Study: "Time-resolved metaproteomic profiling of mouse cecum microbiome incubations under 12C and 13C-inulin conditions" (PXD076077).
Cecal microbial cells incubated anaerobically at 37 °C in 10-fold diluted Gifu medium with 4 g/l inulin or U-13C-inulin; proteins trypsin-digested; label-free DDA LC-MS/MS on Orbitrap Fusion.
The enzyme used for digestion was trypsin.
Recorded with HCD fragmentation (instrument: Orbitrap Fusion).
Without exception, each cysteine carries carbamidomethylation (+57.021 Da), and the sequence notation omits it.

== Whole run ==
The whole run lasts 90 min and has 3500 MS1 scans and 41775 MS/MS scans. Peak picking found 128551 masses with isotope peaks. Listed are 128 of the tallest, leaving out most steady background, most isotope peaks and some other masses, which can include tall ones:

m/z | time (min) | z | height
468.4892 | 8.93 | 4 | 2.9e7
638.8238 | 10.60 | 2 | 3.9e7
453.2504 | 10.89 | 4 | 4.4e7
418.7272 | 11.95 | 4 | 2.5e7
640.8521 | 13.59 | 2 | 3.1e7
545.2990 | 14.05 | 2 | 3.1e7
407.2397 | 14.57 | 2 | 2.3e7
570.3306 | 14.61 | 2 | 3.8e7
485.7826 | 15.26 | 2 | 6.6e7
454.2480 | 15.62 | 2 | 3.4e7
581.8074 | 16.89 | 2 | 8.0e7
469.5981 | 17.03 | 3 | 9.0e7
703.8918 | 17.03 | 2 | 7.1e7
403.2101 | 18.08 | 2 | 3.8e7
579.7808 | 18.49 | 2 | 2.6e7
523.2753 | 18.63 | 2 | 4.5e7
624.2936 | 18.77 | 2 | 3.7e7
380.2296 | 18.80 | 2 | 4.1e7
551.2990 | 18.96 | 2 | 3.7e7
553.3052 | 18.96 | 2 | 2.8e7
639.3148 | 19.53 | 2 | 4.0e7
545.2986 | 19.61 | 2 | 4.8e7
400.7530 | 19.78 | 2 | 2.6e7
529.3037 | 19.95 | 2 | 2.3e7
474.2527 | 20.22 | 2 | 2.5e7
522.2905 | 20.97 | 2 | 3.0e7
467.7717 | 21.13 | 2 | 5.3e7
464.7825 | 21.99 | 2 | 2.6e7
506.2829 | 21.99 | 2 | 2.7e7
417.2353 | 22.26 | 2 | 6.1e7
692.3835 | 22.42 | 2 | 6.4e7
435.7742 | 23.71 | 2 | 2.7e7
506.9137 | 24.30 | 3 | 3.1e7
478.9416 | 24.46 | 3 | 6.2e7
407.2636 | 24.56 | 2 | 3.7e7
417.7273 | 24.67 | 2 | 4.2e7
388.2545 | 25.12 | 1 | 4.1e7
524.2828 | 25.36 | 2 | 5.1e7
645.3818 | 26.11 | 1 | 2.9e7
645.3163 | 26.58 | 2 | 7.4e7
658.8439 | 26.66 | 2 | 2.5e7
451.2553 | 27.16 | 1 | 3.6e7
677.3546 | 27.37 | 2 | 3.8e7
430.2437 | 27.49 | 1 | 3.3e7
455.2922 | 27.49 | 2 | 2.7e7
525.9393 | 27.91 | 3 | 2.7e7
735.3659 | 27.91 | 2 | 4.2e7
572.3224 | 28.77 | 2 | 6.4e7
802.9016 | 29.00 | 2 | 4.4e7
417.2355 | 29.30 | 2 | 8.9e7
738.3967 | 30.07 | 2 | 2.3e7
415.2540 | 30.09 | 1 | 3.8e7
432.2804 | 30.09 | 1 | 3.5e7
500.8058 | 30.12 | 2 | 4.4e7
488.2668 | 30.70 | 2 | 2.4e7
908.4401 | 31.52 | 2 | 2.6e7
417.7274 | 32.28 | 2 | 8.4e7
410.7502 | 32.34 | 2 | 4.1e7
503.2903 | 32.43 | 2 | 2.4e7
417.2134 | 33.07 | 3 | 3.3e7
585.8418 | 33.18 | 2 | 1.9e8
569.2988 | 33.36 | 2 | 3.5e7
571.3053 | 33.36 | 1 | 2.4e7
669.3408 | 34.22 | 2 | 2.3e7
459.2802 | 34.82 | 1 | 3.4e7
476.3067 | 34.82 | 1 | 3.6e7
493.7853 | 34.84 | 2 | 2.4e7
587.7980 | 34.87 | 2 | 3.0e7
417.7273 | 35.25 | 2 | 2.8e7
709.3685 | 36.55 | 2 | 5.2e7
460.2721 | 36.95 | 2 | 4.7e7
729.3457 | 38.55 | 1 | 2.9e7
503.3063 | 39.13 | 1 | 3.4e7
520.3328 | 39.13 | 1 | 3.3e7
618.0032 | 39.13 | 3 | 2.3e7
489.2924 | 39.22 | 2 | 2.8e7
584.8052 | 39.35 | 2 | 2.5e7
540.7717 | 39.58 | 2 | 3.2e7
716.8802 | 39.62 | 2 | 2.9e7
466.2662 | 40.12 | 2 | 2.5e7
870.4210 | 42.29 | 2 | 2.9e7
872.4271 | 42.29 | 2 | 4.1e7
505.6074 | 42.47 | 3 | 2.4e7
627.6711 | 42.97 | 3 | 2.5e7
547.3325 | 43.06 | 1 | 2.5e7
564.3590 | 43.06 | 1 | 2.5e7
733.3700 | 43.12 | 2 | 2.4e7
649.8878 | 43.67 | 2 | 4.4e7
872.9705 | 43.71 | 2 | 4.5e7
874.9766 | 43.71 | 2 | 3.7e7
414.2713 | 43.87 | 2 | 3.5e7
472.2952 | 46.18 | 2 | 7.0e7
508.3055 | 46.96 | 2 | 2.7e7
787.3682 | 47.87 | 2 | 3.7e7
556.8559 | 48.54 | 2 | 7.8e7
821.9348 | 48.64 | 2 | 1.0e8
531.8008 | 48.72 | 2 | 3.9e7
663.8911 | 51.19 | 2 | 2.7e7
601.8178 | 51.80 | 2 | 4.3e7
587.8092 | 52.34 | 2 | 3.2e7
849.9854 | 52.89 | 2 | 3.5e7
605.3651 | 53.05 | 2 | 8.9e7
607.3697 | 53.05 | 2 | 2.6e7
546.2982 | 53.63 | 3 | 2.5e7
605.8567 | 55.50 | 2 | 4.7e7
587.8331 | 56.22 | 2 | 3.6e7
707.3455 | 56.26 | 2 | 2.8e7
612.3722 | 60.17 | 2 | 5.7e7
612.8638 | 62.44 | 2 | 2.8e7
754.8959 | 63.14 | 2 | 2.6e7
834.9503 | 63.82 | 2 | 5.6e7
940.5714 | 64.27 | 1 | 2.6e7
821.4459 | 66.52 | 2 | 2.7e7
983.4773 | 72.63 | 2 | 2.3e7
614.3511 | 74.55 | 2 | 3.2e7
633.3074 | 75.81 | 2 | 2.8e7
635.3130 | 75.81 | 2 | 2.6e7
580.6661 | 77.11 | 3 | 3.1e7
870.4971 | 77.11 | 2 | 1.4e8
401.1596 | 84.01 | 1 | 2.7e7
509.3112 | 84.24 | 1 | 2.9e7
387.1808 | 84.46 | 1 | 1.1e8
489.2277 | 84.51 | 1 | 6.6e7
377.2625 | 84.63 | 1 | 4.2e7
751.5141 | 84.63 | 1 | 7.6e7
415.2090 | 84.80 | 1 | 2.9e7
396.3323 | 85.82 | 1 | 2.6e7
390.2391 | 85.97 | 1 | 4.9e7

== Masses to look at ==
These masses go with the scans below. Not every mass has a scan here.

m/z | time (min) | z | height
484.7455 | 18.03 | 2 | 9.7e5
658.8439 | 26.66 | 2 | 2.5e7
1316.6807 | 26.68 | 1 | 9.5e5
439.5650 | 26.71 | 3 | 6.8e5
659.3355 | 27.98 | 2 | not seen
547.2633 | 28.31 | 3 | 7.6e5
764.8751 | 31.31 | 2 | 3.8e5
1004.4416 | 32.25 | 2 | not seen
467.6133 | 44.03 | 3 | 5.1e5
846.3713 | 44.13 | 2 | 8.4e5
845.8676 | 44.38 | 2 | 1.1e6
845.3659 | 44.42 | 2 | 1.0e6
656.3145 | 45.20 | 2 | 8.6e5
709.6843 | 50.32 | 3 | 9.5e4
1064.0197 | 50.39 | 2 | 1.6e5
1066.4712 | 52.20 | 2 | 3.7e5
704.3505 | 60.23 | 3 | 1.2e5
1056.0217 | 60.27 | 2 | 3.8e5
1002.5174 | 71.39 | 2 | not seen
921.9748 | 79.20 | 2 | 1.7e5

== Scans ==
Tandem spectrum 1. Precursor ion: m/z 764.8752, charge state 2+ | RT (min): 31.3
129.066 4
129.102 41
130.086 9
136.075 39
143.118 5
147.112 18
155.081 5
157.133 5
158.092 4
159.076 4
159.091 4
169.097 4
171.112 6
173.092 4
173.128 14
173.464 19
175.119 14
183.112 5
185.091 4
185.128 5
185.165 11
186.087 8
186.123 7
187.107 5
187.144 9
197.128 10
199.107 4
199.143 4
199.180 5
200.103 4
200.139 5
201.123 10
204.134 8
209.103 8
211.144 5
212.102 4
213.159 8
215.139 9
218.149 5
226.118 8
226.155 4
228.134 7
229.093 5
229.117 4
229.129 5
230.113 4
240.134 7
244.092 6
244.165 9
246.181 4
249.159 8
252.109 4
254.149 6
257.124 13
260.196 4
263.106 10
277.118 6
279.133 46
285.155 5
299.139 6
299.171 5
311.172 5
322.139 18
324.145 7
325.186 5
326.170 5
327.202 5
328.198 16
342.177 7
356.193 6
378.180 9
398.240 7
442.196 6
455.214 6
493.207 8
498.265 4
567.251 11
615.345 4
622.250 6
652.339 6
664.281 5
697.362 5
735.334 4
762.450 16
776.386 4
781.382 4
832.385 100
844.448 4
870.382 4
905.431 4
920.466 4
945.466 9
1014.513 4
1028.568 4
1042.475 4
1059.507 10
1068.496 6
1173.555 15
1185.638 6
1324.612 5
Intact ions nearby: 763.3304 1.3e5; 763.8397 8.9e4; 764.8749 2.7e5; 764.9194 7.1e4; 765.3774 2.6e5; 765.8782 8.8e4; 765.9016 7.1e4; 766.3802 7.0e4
Assignments: y5 622.250; y6 +L 735.334; y7 +P 832.385; y8 +I 945.466; y9 +N 1059.507; y10 +N 1173.555; b2 +AG 129.066; b3 +A 200.103; b4 +G 257.124; b5 +V 356.193; b8 +NNI 697.362; b7-NH3 567.251; a4 229.129; a5 328.198; int. GAG 186.087; int. AGV 228.134; int. GAGV 285.155; int. NIP 325.186; int. PLD 326.170; int. NNI 342.177
Best candidate: AGAGVNNIPLDKCAE
Probability: 99%

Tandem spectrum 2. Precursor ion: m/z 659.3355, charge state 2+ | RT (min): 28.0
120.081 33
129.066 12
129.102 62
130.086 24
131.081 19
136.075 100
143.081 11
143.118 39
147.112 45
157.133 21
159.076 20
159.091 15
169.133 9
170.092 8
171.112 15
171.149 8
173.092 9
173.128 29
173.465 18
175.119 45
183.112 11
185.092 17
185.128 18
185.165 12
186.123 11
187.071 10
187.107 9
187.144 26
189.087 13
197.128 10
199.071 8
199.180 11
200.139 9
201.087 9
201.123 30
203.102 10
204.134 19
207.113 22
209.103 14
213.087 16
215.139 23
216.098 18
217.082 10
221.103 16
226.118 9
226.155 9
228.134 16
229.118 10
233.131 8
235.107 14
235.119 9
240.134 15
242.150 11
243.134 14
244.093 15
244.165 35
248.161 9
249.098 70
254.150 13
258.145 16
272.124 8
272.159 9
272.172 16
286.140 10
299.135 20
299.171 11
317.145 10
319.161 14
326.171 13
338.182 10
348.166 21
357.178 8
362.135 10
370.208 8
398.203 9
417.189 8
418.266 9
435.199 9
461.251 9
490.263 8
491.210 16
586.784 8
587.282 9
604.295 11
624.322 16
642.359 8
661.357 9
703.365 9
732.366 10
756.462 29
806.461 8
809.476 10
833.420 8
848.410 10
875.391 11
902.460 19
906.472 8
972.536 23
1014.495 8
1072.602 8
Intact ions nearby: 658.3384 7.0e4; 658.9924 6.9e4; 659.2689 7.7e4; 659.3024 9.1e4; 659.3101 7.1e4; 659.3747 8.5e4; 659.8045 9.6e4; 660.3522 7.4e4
Assignments: y1 +K 147.112; y2 +G 204.134; y3 +D 319.161; y5 +GN[+0.9840] 491.210; y6 +L 604.295; y7 +V 703.365; y9 +AQ 902.460; b2 +SA 159.076; b3 +G 216.098; b4 +T 317.145; y1-H2O 129.102; y1-NH3 130.086; y2-H2O 186.123; y2-NH3 187.107; b4-H2O 299.135; b5-H2O 398.203; a2 131.081
Best candidate: SAGTVAQVLGN[+0.9840]DGK
Probability: 98%

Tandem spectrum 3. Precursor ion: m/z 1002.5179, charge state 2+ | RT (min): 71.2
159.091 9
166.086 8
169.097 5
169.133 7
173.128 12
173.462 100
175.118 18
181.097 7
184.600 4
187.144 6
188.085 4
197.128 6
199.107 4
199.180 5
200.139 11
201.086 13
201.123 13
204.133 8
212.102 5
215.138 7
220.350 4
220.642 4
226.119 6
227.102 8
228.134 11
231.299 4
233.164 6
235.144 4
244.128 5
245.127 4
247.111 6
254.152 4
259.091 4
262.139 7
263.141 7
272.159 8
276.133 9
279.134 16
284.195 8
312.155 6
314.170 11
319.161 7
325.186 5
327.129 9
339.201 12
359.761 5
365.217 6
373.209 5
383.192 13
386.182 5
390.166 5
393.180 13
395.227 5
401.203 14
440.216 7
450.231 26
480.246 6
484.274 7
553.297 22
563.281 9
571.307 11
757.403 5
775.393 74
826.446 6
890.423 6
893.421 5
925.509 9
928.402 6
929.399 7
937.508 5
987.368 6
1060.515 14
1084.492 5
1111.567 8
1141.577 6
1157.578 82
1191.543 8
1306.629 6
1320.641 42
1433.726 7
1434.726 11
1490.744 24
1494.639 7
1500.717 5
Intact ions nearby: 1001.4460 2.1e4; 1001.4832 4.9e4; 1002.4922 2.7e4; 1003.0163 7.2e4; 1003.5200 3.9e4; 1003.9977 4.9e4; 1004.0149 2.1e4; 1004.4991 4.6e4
Assignments: y1 +R 175.118; y4 +STS 450.231; y7 +PLD 775.393; y8 +D 890.423; y10 +AV 1060.515; y11 +P 1157.578; y12 +Y 1320.641; y13 +I 1433.726; y14 +G 1490.744; b3 +AIS 272.159; b4 +E 401.203; b6 +LG 571.307; b3-H2O 254.152; b4-H2O 383.192; b6-H2O 553.297; a4 373.209; int. LGI 284.195; int. VDP 312.155; int. PAVDP 480.246; y13 iso1 1434.726
Best candidate: AISELGIYPAVDPLDSTSR
Probability: 99%

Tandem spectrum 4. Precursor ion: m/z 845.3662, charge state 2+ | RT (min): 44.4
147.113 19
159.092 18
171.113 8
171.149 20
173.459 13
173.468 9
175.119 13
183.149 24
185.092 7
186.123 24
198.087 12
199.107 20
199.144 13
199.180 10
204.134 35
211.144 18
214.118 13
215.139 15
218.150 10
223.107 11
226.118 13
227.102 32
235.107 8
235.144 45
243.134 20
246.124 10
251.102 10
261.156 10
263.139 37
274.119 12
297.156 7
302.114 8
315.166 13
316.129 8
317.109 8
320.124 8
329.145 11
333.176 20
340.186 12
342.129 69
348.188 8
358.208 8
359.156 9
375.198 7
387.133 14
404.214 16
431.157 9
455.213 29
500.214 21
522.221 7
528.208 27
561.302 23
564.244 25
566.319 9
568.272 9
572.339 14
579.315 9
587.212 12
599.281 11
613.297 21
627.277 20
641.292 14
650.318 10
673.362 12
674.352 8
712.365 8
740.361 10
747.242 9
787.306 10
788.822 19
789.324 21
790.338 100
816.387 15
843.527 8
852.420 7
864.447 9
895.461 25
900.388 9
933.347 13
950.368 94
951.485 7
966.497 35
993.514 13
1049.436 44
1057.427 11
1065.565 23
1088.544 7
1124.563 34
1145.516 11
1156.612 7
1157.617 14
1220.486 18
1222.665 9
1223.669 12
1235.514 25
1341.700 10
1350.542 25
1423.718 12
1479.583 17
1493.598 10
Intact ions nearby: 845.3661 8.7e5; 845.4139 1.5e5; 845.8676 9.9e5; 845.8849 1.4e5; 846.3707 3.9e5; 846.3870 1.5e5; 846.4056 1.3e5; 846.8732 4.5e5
Assignments: y1 +K 147.113; y2 +G 204.134; y3 +E 333.176; y4 +A 404.214; y5 +C 564.244; y7 +PE 790.338; y8 +C 950.368; y9 +V 1049.436; y10 +W 1235.514; y11 +D 1350.542; y12 +Q[+0.9840] 1479.583; y13++ +P 788.822; b2 +LP 211.144; b3 +Q[+0.9840] 340.186; b4 +D 455.213; b5 +W 641.292; b6 +V 740.361; b7 +C 900.388; y2-H2O 186.123; y3-H2O 315.166; y8-NH3 933.347; a2 183.149; a5 613.297; a6 712.365; int. PQ[+0.9840]D 342.129; int. CPE 387.133; int. Q[+0.9840]DW 431.157; int. PQ[+0.9840]DW 528.208; int. PECAE 587.212; int. PQ[+0.9840]DWV 627.277; int. PQ[+0.9840]DWVC 787.306; imm W 159.092; y13++ iso1 789.324
Best candidate: LPQ[+0.9840]DWVCPECAEGK
Probability: 99%

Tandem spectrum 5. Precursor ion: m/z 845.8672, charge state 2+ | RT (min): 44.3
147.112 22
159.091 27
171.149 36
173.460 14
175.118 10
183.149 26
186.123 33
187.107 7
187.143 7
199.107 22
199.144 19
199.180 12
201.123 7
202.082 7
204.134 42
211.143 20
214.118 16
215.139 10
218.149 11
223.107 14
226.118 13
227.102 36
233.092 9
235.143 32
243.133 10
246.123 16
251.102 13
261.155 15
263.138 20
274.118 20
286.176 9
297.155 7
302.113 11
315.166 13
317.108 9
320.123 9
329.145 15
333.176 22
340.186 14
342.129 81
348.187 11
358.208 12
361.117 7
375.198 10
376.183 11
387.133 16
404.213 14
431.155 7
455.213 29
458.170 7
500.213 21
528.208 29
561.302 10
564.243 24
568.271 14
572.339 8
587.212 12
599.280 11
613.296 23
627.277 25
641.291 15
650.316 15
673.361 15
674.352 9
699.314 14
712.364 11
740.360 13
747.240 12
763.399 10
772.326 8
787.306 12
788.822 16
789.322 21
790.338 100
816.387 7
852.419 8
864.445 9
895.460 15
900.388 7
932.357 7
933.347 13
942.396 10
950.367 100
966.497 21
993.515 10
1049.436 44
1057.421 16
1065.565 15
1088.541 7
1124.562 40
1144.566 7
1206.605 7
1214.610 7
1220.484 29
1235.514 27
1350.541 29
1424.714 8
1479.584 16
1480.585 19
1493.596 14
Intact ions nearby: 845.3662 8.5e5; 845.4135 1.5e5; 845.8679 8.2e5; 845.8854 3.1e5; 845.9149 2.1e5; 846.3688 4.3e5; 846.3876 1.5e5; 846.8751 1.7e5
Assignments: y1 +K 147.112; y2 +G 204.134; y3 +E 333.176; y4 +A 404.213; y5 +C 564.243; y7 +PE 790.338; y8 +C 950.367; y9 +V 1049.436; y10 +W 1235.514; y11 +D 1350.541; y12 +Q[+0.9840] 1479.584; y13++ +P 788.822; b2 +LP 211.143; b3 +Q[+0.9840] 340.186; b4 +D 455.213; b5 +W 641.291; b6 +V 740.360; b7 +C 900.388; y2-H2O 186.123; y2-NH3 187.107; y3-H2O 315.166; y7-H2O 772.326; y8-H2O 932.357; y8-NH3 933.347; a2 183.149; a5 613.296; a6 712.364; int. PQ[+0.9840]D 342.129; int. ECA 361.117; int. CPE 387.133; int. Q[+0.9840]DW 431.155; int. PECA 458.170; int. PQ[+0.9840]DW 528.208; int. PECAE 587.212; int. PQ[+0.9840]DWV 627.277; int. PQ[+0.9840]DWVC 787.306; imm W 159.091; y13++ iso1 789.322; y12 iso1 1480.585
Best candidate: LPQ[+0.9840]DWVCPECAEGK isolated at M+1
Probability: 90%

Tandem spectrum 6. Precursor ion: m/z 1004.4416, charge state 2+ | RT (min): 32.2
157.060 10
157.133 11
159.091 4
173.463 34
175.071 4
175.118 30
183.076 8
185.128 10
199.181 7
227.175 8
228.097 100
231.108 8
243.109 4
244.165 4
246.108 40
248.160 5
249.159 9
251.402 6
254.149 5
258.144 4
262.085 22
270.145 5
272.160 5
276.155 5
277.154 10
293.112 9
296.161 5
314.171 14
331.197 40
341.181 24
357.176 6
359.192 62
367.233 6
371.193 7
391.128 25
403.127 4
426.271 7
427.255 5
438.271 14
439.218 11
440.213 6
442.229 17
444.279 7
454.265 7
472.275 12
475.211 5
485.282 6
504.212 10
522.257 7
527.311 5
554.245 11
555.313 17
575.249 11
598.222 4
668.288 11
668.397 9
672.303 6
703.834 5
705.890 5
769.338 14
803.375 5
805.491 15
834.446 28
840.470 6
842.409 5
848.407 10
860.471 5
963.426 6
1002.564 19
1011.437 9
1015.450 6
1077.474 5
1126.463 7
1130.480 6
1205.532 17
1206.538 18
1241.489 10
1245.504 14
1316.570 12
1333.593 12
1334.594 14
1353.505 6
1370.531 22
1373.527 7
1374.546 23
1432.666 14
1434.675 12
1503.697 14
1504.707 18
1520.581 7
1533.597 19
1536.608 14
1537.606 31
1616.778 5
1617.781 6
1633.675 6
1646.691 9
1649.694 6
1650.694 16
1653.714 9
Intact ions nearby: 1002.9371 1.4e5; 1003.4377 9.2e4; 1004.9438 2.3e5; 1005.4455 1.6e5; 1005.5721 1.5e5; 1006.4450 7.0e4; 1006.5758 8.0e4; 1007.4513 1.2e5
Assignments: y2 +EK 276.155; y3 +Y 439.218; y4 +D 554.245; y5 +N 668.288; y6 +T 769.338; y8 +NQ 1011.437; y9 +D 1126.463; y10 +D 1241.489; y11 +E 1370.531; y12 +Y 1533.597; y13 +L 1646.691; b2 +SS 175.071; b3 +A 246.108; b4 +I 359.192; b5 +L 472.275; y2-H2O 258.144; y11-NH3 1353.505; b2-H2O 157.060; b3-H2O 228.097; b4-H2O 341.181; b5-H2O 454.265; a4 331.197; a5 444.279; int. SAI-H2O 254.149; int. SAI 272.160
Best candidate: SSAILYEDDNQTNDYEK isolated at M+3
Probability: 99%

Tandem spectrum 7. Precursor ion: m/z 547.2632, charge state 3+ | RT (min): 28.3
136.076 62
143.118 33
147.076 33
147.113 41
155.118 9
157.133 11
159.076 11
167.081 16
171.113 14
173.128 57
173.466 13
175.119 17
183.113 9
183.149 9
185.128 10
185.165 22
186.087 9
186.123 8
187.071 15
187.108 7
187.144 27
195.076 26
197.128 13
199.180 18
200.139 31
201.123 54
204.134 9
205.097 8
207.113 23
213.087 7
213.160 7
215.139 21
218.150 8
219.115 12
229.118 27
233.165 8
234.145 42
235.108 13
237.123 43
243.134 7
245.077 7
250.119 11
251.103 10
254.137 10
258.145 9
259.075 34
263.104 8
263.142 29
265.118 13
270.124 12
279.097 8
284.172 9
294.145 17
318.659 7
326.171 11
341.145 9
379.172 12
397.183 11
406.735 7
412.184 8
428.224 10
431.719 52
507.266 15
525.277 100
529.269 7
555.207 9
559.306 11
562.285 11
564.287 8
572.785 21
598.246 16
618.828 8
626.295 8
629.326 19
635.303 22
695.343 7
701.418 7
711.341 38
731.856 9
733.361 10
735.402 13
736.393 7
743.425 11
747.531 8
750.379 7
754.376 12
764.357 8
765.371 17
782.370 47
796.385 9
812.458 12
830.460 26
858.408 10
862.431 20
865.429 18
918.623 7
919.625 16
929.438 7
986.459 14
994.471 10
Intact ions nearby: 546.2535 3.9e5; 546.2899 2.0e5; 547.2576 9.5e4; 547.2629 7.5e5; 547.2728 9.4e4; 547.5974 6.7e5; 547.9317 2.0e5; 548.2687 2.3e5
Assignments: -
Best candidate: unidentified

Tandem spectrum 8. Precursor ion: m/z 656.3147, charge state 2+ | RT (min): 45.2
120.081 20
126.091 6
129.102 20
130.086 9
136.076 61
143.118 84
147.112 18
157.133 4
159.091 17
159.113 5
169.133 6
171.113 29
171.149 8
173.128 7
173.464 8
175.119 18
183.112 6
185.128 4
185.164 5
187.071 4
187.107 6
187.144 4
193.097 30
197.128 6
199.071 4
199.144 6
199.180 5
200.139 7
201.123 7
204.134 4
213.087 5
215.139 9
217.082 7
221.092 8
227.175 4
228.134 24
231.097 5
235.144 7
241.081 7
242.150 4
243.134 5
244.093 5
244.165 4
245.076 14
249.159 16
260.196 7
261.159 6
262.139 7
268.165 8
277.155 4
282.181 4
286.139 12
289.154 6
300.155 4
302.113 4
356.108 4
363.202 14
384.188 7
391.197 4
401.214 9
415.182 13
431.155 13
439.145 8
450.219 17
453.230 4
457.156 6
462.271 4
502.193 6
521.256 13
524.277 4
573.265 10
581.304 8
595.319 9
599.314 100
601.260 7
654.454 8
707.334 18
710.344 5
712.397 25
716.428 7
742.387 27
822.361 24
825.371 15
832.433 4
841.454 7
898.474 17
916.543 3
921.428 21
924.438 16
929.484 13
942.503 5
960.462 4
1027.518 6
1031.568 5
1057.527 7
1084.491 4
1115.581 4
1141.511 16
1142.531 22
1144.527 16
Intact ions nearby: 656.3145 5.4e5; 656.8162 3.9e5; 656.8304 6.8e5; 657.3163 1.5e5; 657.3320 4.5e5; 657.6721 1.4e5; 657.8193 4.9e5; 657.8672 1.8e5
Assignments: y1 +K 147.112; y2 +D 262.139; y4 +ST 450.219; y5 +A 521.256; y6 +W 707.334; y7 +D 822.361; y8 +V 921.428; y9 +Y 1084.491; y10 +G 1141.511; b2 +GL 171.113; b3 +G 228.134; b4 +Y 391.197; y1-H2O 129.102; y1-NH3 130.086; a2 143.118; a3 200.139; a4 363.202; imm Y 136.076; imm W 159.091
Best candidate: GLGYVDWASTDK
Probability: 99%

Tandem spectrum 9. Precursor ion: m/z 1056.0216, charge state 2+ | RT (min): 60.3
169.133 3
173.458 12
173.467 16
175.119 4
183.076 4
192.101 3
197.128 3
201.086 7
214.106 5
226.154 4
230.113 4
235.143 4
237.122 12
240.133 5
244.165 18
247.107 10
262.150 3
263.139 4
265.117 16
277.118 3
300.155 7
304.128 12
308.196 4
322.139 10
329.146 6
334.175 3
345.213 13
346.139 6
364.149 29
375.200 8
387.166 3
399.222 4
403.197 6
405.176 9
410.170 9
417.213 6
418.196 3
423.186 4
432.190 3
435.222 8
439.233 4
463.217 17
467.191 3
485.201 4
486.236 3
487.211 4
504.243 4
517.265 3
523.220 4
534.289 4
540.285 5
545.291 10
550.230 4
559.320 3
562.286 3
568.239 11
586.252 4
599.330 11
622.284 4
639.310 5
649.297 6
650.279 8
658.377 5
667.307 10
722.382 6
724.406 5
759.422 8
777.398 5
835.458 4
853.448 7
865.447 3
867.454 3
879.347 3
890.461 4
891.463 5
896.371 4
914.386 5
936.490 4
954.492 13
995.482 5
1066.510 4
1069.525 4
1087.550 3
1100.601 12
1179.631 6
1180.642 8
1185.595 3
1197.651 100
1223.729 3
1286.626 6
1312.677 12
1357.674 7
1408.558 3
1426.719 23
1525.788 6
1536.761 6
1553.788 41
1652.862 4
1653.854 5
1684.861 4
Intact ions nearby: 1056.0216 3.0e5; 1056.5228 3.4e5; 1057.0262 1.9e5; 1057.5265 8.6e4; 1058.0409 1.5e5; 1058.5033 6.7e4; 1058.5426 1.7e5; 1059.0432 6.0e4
Assignments: y2 +PK 244.165; y3 +T 345.213; y5 +AE 545.291; y6 +I 658.377; y7 +T 759.422; y8 +M 890.461; y10 +PL 1100.601; y11 +P 1197.651; y11++ 599.330; y12 +D 1312.677; y13 +N 1426.719; y14 +V 1525.788; b2 +YT 265.117; b4 +YG 485.201; b5 +T 586.252; b8 +VND 914.386; y2-H2O 226.154; y11-H2O 1179.631; b2-H2O 247.107; b3-H2O 410.170; b4-H2O 467.191; b5-H2O 568.239; b6-H2O 667.307; b8-H2O 896.371; a2 237.122; int. AE-H2O 183.076; int. AE 201.086; int. TYG-H2O 304.128; int. PPL 308.196; int. TYG 322.139; int. VND 329.146; int. MTIA 417.213; int. TYGT 423.186; int. PPLM 439.233; int. PPLMT 540.285; y11-H2O iso1 1180.642
Best candidate: YTYGTVNDPPLMTIAETPK
Probability: 98%

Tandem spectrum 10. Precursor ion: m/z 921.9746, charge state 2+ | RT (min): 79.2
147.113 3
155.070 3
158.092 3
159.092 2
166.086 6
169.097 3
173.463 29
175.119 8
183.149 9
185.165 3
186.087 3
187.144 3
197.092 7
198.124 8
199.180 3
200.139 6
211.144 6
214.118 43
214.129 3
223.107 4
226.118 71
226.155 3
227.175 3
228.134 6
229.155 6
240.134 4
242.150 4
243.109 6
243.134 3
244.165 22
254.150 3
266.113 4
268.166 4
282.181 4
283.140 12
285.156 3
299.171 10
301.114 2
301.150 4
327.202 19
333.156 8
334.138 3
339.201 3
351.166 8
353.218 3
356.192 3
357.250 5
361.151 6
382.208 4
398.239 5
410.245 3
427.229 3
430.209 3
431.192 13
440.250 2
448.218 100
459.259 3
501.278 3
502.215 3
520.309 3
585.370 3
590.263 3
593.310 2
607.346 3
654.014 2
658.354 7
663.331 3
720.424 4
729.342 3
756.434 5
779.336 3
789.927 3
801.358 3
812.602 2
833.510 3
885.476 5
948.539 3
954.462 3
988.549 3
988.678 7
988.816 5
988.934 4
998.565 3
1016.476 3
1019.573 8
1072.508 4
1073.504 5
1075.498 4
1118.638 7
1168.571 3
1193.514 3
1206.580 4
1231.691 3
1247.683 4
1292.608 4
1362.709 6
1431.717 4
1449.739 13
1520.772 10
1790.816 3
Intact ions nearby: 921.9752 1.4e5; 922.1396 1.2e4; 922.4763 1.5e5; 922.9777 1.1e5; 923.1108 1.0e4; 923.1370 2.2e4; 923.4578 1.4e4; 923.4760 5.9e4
Assignments: y1 +F 166.086; y2 +G 223.107; y3 +Q 351.166; y4 +P 448.218; y6 +PI 658.354; b3 +GAN 243.109; b4 +L 356.192; b5 +A 427.229; b11 1072.508; y3-H2O 333.156; y3-NH3 334.138; y4-H2O 430.209; y4-NH3 431.192; b12-NH3 1168.571; int. GLP 268.166; int. PQG 283.140; int. NLG 285.156; int. ANL 299.171; int. IPQ 339.201; int. NLGL 398.239; b11 iso1 1073.504
Best candidate: GANLAEMTNLGLPIPQGF
Probability: 99%

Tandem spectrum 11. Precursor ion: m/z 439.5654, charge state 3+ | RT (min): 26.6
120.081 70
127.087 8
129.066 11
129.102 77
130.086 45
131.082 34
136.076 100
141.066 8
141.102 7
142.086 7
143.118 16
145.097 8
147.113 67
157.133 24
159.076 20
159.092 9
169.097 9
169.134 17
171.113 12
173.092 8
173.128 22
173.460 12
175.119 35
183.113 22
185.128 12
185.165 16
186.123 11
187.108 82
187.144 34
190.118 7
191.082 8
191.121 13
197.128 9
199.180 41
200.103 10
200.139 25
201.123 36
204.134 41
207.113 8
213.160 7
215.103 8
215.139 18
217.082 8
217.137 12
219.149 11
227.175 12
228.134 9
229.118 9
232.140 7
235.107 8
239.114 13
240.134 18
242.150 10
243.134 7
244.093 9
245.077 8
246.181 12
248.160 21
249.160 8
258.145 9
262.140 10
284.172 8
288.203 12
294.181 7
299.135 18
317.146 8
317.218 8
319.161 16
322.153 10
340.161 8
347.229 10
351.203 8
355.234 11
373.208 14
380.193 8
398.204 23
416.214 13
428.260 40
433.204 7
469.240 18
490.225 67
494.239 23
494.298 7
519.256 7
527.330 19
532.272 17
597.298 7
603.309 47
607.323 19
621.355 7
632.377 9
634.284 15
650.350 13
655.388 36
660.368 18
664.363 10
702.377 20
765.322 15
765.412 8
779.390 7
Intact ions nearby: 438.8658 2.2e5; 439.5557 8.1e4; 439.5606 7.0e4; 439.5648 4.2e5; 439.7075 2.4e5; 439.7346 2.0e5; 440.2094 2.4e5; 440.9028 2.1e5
Compared with scan 2, this peptide measures about 0.98 Da lighter. Recurring here: that scan's b2, b4, y1, y2 and y3. Shifted by that mass: scan 2's y5 to 490.225, y6 to 603.309, y7 to 702.377.
Assignments: y1 +K 147.113; y2 +G 204.134; y3 +D 319.161; y4 +N 433.204; y5 +G 490.225; y6 +L 603.309; y7 +V 702.377; b2 +SA 159.076; b4 +GT 317.146; b5 +V 416.214; y1-H2O 129.102; y1-NH3 130.086; y2-H2O 186.123; y2-NH3 187.108; b2-H2O 141.066; b4-H2O 299.135; b5-H2O 398.204; b6-H2O 469.240; b7-H2O 597.298; a2 131.082; int. GTV-H2O 240.134; int. GTV 258.145
Best candidate: SAGTVAQVLGNDGK
Probability: 99%

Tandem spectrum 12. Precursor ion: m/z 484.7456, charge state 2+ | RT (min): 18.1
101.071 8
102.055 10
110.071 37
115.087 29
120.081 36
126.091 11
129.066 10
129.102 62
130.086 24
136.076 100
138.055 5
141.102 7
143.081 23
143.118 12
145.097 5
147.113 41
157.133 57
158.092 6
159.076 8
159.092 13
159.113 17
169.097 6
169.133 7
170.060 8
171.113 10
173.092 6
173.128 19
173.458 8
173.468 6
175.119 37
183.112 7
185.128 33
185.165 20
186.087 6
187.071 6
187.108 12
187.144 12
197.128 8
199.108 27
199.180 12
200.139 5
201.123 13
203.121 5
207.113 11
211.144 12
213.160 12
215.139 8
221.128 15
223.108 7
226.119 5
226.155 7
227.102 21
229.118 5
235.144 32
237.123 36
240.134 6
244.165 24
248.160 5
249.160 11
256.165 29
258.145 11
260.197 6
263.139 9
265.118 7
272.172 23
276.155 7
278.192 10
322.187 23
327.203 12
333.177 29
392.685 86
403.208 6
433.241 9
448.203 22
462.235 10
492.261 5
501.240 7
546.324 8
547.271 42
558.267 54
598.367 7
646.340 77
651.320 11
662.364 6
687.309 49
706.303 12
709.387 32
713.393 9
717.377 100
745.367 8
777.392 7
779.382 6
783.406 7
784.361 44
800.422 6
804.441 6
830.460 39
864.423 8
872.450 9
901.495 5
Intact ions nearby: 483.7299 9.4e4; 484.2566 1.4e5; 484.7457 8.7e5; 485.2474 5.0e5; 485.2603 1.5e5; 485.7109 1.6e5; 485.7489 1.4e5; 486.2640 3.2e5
Assignments: y1 +R 175.119; y3 +YY 501.240; y4 +G 558.267; y5 +E 687.309; y6 +P 784.361; y6++ 392.685; b2 +LA 185.128; y1-NH3 158.092; a2 157.133; imm E 102.055; imm Y 136.076
Best candidate: LAPEGYYR
Probability: 95%

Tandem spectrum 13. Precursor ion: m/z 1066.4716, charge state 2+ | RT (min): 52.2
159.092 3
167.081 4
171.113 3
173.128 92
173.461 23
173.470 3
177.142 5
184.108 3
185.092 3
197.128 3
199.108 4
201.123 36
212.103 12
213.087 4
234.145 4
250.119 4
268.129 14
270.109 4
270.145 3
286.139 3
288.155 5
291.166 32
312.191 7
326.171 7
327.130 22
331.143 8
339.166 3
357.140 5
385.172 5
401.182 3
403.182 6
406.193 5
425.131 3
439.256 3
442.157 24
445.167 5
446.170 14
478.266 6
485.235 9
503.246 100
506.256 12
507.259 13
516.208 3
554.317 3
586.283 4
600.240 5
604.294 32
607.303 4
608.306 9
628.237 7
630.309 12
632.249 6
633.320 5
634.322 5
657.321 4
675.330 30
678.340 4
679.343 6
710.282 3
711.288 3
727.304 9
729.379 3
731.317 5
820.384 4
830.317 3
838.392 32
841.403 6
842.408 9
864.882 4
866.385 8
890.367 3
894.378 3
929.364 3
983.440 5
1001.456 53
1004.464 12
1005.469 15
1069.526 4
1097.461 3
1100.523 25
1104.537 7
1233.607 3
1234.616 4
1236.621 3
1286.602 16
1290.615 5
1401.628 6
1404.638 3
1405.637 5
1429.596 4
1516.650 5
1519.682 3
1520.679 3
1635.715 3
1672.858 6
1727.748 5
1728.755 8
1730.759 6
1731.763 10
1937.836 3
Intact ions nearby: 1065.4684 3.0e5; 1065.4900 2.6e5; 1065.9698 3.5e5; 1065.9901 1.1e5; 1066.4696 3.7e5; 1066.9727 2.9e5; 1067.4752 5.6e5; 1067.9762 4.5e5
Assignments: y2 +SK 234.145; y3 +G 291.166; y4 +D 406.193; y5 +P 503.246; y6 +T 604.294; y7 +A 675.330; y8 +Y 838.392; y9 +Y 1001.456; y10 +V 1100.523; y11 +W 1286.602; y12 +D 1401.628; y13 +D 1516.650; y15 +PN 1727.748; b2 +TV 201.123; b3 +S 288.155; b4 +D 403.182; y5-H2O 485.235; y6-H2O 586.283; y7-H2O 657.321; y8-H2O 820.384; y9-H2O 983.440; b3-H2O 270.145; b4-H2O 385.172; b7-H2O 711.288; a2 173.128; int. TP-CO 171.113; int. PN-CO 184.108; int. DP-CO 185.092; int. TP 199.108; int. PN 212.103; int. DP 213.087; int. PDG 270.109; int. DPN 327.130; int. PDGS 357.140; int. DWV 401.182; int. DPND 442.157; int. DDWV 516.208; int. PNDDW 628.237; int. PNDDWV 727.304; imm W 159.092; y15 iso1 1728.755
Best candidate: TVSDPNDDWVYYATPDGSK isolated at M+2
Probability: 99%

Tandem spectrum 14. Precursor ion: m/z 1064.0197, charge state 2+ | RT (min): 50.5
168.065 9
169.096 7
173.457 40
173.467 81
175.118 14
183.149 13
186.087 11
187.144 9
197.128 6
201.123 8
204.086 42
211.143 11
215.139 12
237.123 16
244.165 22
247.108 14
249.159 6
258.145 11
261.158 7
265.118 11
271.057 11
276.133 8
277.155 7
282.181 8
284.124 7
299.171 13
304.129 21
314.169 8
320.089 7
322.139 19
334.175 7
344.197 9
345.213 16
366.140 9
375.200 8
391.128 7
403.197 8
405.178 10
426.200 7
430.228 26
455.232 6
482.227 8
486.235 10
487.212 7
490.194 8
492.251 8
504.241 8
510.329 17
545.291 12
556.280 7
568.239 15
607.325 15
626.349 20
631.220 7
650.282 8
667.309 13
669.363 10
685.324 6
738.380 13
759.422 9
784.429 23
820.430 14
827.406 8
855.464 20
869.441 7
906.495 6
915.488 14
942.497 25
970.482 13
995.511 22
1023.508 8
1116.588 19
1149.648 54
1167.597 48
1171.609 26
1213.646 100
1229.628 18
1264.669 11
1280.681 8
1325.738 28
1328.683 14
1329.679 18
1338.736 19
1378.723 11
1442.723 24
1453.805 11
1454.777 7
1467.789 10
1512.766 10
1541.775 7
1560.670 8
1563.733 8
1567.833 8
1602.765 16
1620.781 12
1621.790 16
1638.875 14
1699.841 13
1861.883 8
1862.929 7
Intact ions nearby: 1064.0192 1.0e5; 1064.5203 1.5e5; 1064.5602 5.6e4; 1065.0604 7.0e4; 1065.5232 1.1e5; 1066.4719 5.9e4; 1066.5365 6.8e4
Against scan 9, this peptide measures about 16.00 Da heavier. The peaks in common include that scan's b2, y2, y3, y5 and y7. Shifted by that mass, divided by the ion's charge: that scan's y10 to 1116.588, y11 to 1213.646, y11++ to 607.325, y12 to 1328.683, y13 to 1442.723.
Assignments: y2 +PK 244.165; y3 +T 345.213; y5 +AE 545.291; y7 +TI 759.422; y10 +PLM[+15.9949] 1116.588; y11 +P 1213.646; y11++ 607.325; y12 +D 1328.683; y13 +N 1442.723; y14 +V 1541.775; y16 +GT 1699.841; y17 +Y 1862.929; b2 +YT 265.118; b6 685.324; y11-CH4SO 1149.648; y12-CH4SO 1264.669; y13-CH4SO 1378.723; b2-H2O 247.108; b5-H2O 568.239; b6-H2O 667.309; a2 237.123; int. GTV 258.145; int. TYG-H2O 304.129; int. IAE 314.169; int. TYG 322.139; int. VNDP 426.200; int. PPLM[+15.9949] 455.232; int. PPLM[+15.9949]T 556.280; int. PPLM[+15.9949]TI 669.363; y12 iso1 1329.679
Best candidate: YTYGTVNDPPLM[+15.9949]TIAETPK
Probability: 99%
Likely interfering peptide: LANAELTMIPQNTTPVPADK (2+, m/z 1062.55): b3 299.171; y4 430.228; y6 626.349; y11 1167.597; y12 1280.681; y14 1512.766

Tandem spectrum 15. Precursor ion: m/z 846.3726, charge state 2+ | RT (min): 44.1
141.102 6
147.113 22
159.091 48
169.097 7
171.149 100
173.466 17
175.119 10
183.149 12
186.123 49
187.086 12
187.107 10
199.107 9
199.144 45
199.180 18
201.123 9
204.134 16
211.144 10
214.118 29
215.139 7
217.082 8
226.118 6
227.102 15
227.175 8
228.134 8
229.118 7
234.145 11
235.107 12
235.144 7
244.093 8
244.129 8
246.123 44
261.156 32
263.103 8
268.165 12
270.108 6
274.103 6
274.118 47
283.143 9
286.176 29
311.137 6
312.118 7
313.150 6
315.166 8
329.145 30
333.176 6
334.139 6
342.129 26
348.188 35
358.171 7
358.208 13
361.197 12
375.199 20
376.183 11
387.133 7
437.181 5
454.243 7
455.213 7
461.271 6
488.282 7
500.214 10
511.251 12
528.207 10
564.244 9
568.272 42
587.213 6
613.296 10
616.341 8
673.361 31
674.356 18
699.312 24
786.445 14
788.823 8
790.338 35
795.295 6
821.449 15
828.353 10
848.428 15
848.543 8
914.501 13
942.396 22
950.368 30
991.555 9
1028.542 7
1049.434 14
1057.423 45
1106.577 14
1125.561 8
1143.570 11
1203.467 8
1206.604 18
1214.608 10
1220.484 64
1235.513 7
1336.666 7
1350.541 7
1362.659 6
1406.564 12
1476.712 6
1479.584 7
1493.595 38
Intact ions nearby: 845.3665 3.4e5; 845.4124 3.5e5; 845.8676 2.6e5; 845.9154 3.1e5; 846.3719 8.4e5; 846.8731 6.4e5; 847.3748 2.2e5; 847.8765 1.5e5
Assignments: y1 +K 147.113; y2 +G 204.134; y3 +E 333.176; y5 +CA 564.244; y7 +PE 790.338; y8 +C 950.368; y9 +V 1049.434; y10 +W 1235.513; y11 +D 1350.541; y12 +Q[+0.9840] 1479.584; y13++ +P 788.823; b2 +LP 211.144; b4 +Q[+0.9840]D 455.213; y2-H2O 186.123; y2-NH3 187.107; y3-H2O 315.166; a2 183.149; imm W 159.091
Best candidate: LPQ[+0.9840]DWVCPECAEGK isolated at M+2
Probability: 90%

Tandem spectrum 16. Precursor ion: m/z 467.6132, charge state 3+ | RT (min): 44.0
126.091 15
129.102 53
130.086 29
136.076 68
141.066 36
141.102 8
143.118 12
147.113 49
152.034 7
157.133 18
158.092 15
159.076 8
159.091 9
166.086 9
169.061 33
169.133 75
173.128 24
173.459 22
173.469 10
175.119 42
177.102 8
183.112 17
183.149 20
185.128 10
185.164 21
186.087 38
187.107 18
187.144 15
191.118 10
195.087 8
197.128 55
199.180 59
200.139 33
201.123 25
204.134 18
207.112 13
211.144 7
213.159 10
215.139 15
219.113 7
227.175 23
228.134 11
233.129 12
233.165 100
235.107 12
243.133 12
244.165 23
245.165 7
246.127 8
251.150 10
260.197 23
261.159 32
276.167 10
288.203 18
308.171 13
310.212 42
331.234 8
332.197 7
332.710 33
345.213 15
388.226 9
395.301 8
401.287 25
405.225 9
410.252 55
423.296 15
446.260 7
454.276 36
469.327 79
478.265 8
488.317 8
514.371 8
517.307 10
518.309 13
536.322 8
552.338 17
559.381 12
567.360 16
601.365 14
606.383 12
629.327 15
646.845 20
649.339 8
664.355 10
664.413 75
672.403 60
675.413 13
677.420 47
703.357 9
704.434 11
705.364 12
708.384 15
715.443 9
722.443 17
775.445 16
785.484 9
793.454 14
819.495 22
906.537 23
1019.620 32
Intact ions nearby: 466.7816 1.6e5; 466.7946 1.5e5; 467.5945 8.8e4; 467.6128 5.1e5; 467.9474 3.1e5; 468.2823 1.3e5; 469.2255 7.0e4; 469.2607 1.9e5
Assignments: y1 +K 147.113; y2 +L 260.197; y4 +GH 454.276; y5 +I 567.360; y6 +P 664.413; y6++ 332.710; y7 +E 793.454; y8 +L 906.537; y9 +L 1019.620; b2 +AN 186.087; y1-H2O 129.102; y1-NH3 130.086; y7-H2O 775.445; y7-H2O++ 388.226; b2-NH3 169.061; b5-NH3 478.265; a2 158.092; int. IGH 308.171; int. PVL 310.212; int. PIGH 405.225; int. PVLL 423.296; int. PIGHL 518.309; int. PVLLE 552.338
Best candidate: ANPVLLEPIGHLK
Probability: 99%

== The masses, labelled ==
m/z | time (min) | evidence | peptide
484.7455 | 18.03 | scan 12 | LAPEGYYR
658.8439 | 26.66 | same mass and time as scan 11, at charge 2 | SAGTVAQVLGNDGK
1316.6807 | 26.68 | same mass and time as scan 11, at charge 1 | SAGTVAQVLGNDGK
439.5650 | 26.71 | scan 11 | SAGTVAQVLGNDGK
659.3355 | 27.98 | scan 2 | SAGTVAQVLGN[+0.9840]DGK
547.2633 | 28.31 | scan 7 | unknown
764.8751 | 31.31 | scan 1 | AGAGVNNIPLDKCAE
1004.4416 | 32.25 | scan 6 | SSAILYEDDNQTNDYEK isolated at M+3
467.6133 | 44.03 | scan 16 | ANPVLLEPIGHLK
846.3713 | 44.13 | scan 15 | LPQ[+0.9840]DWVCPECAEGK isolated at M+2
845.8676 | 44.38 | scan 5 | LPQ[+0.9840]DWVCPECAEGK isolated at M+1
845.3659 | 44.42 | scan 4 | LPQ[+0.9840]DWVCPECAEGK
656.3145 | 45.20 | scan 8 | GLGYVDWASTDK
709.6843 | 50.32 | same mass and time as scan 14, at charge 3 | YTYGTVNDPPLM[+15.9949]TIAETPK
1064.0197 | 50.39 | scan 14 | YTYGTVNDPPLM[+15.9949]TIAETPK
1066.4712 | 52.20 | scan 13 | TVSDPNDDWVYYATPDGSK isolated at M+2
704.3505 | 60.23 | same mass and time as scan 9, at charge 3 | YTYGTVNDPPLMTIAETPK
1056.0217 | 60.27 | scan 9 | YTYGTVNDPPLMTIAETPK
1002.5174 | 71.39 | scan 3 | AISELGIYPAVDPLDSTSR
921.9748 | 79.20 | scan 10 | GANLAEMTNLGLPIPQGF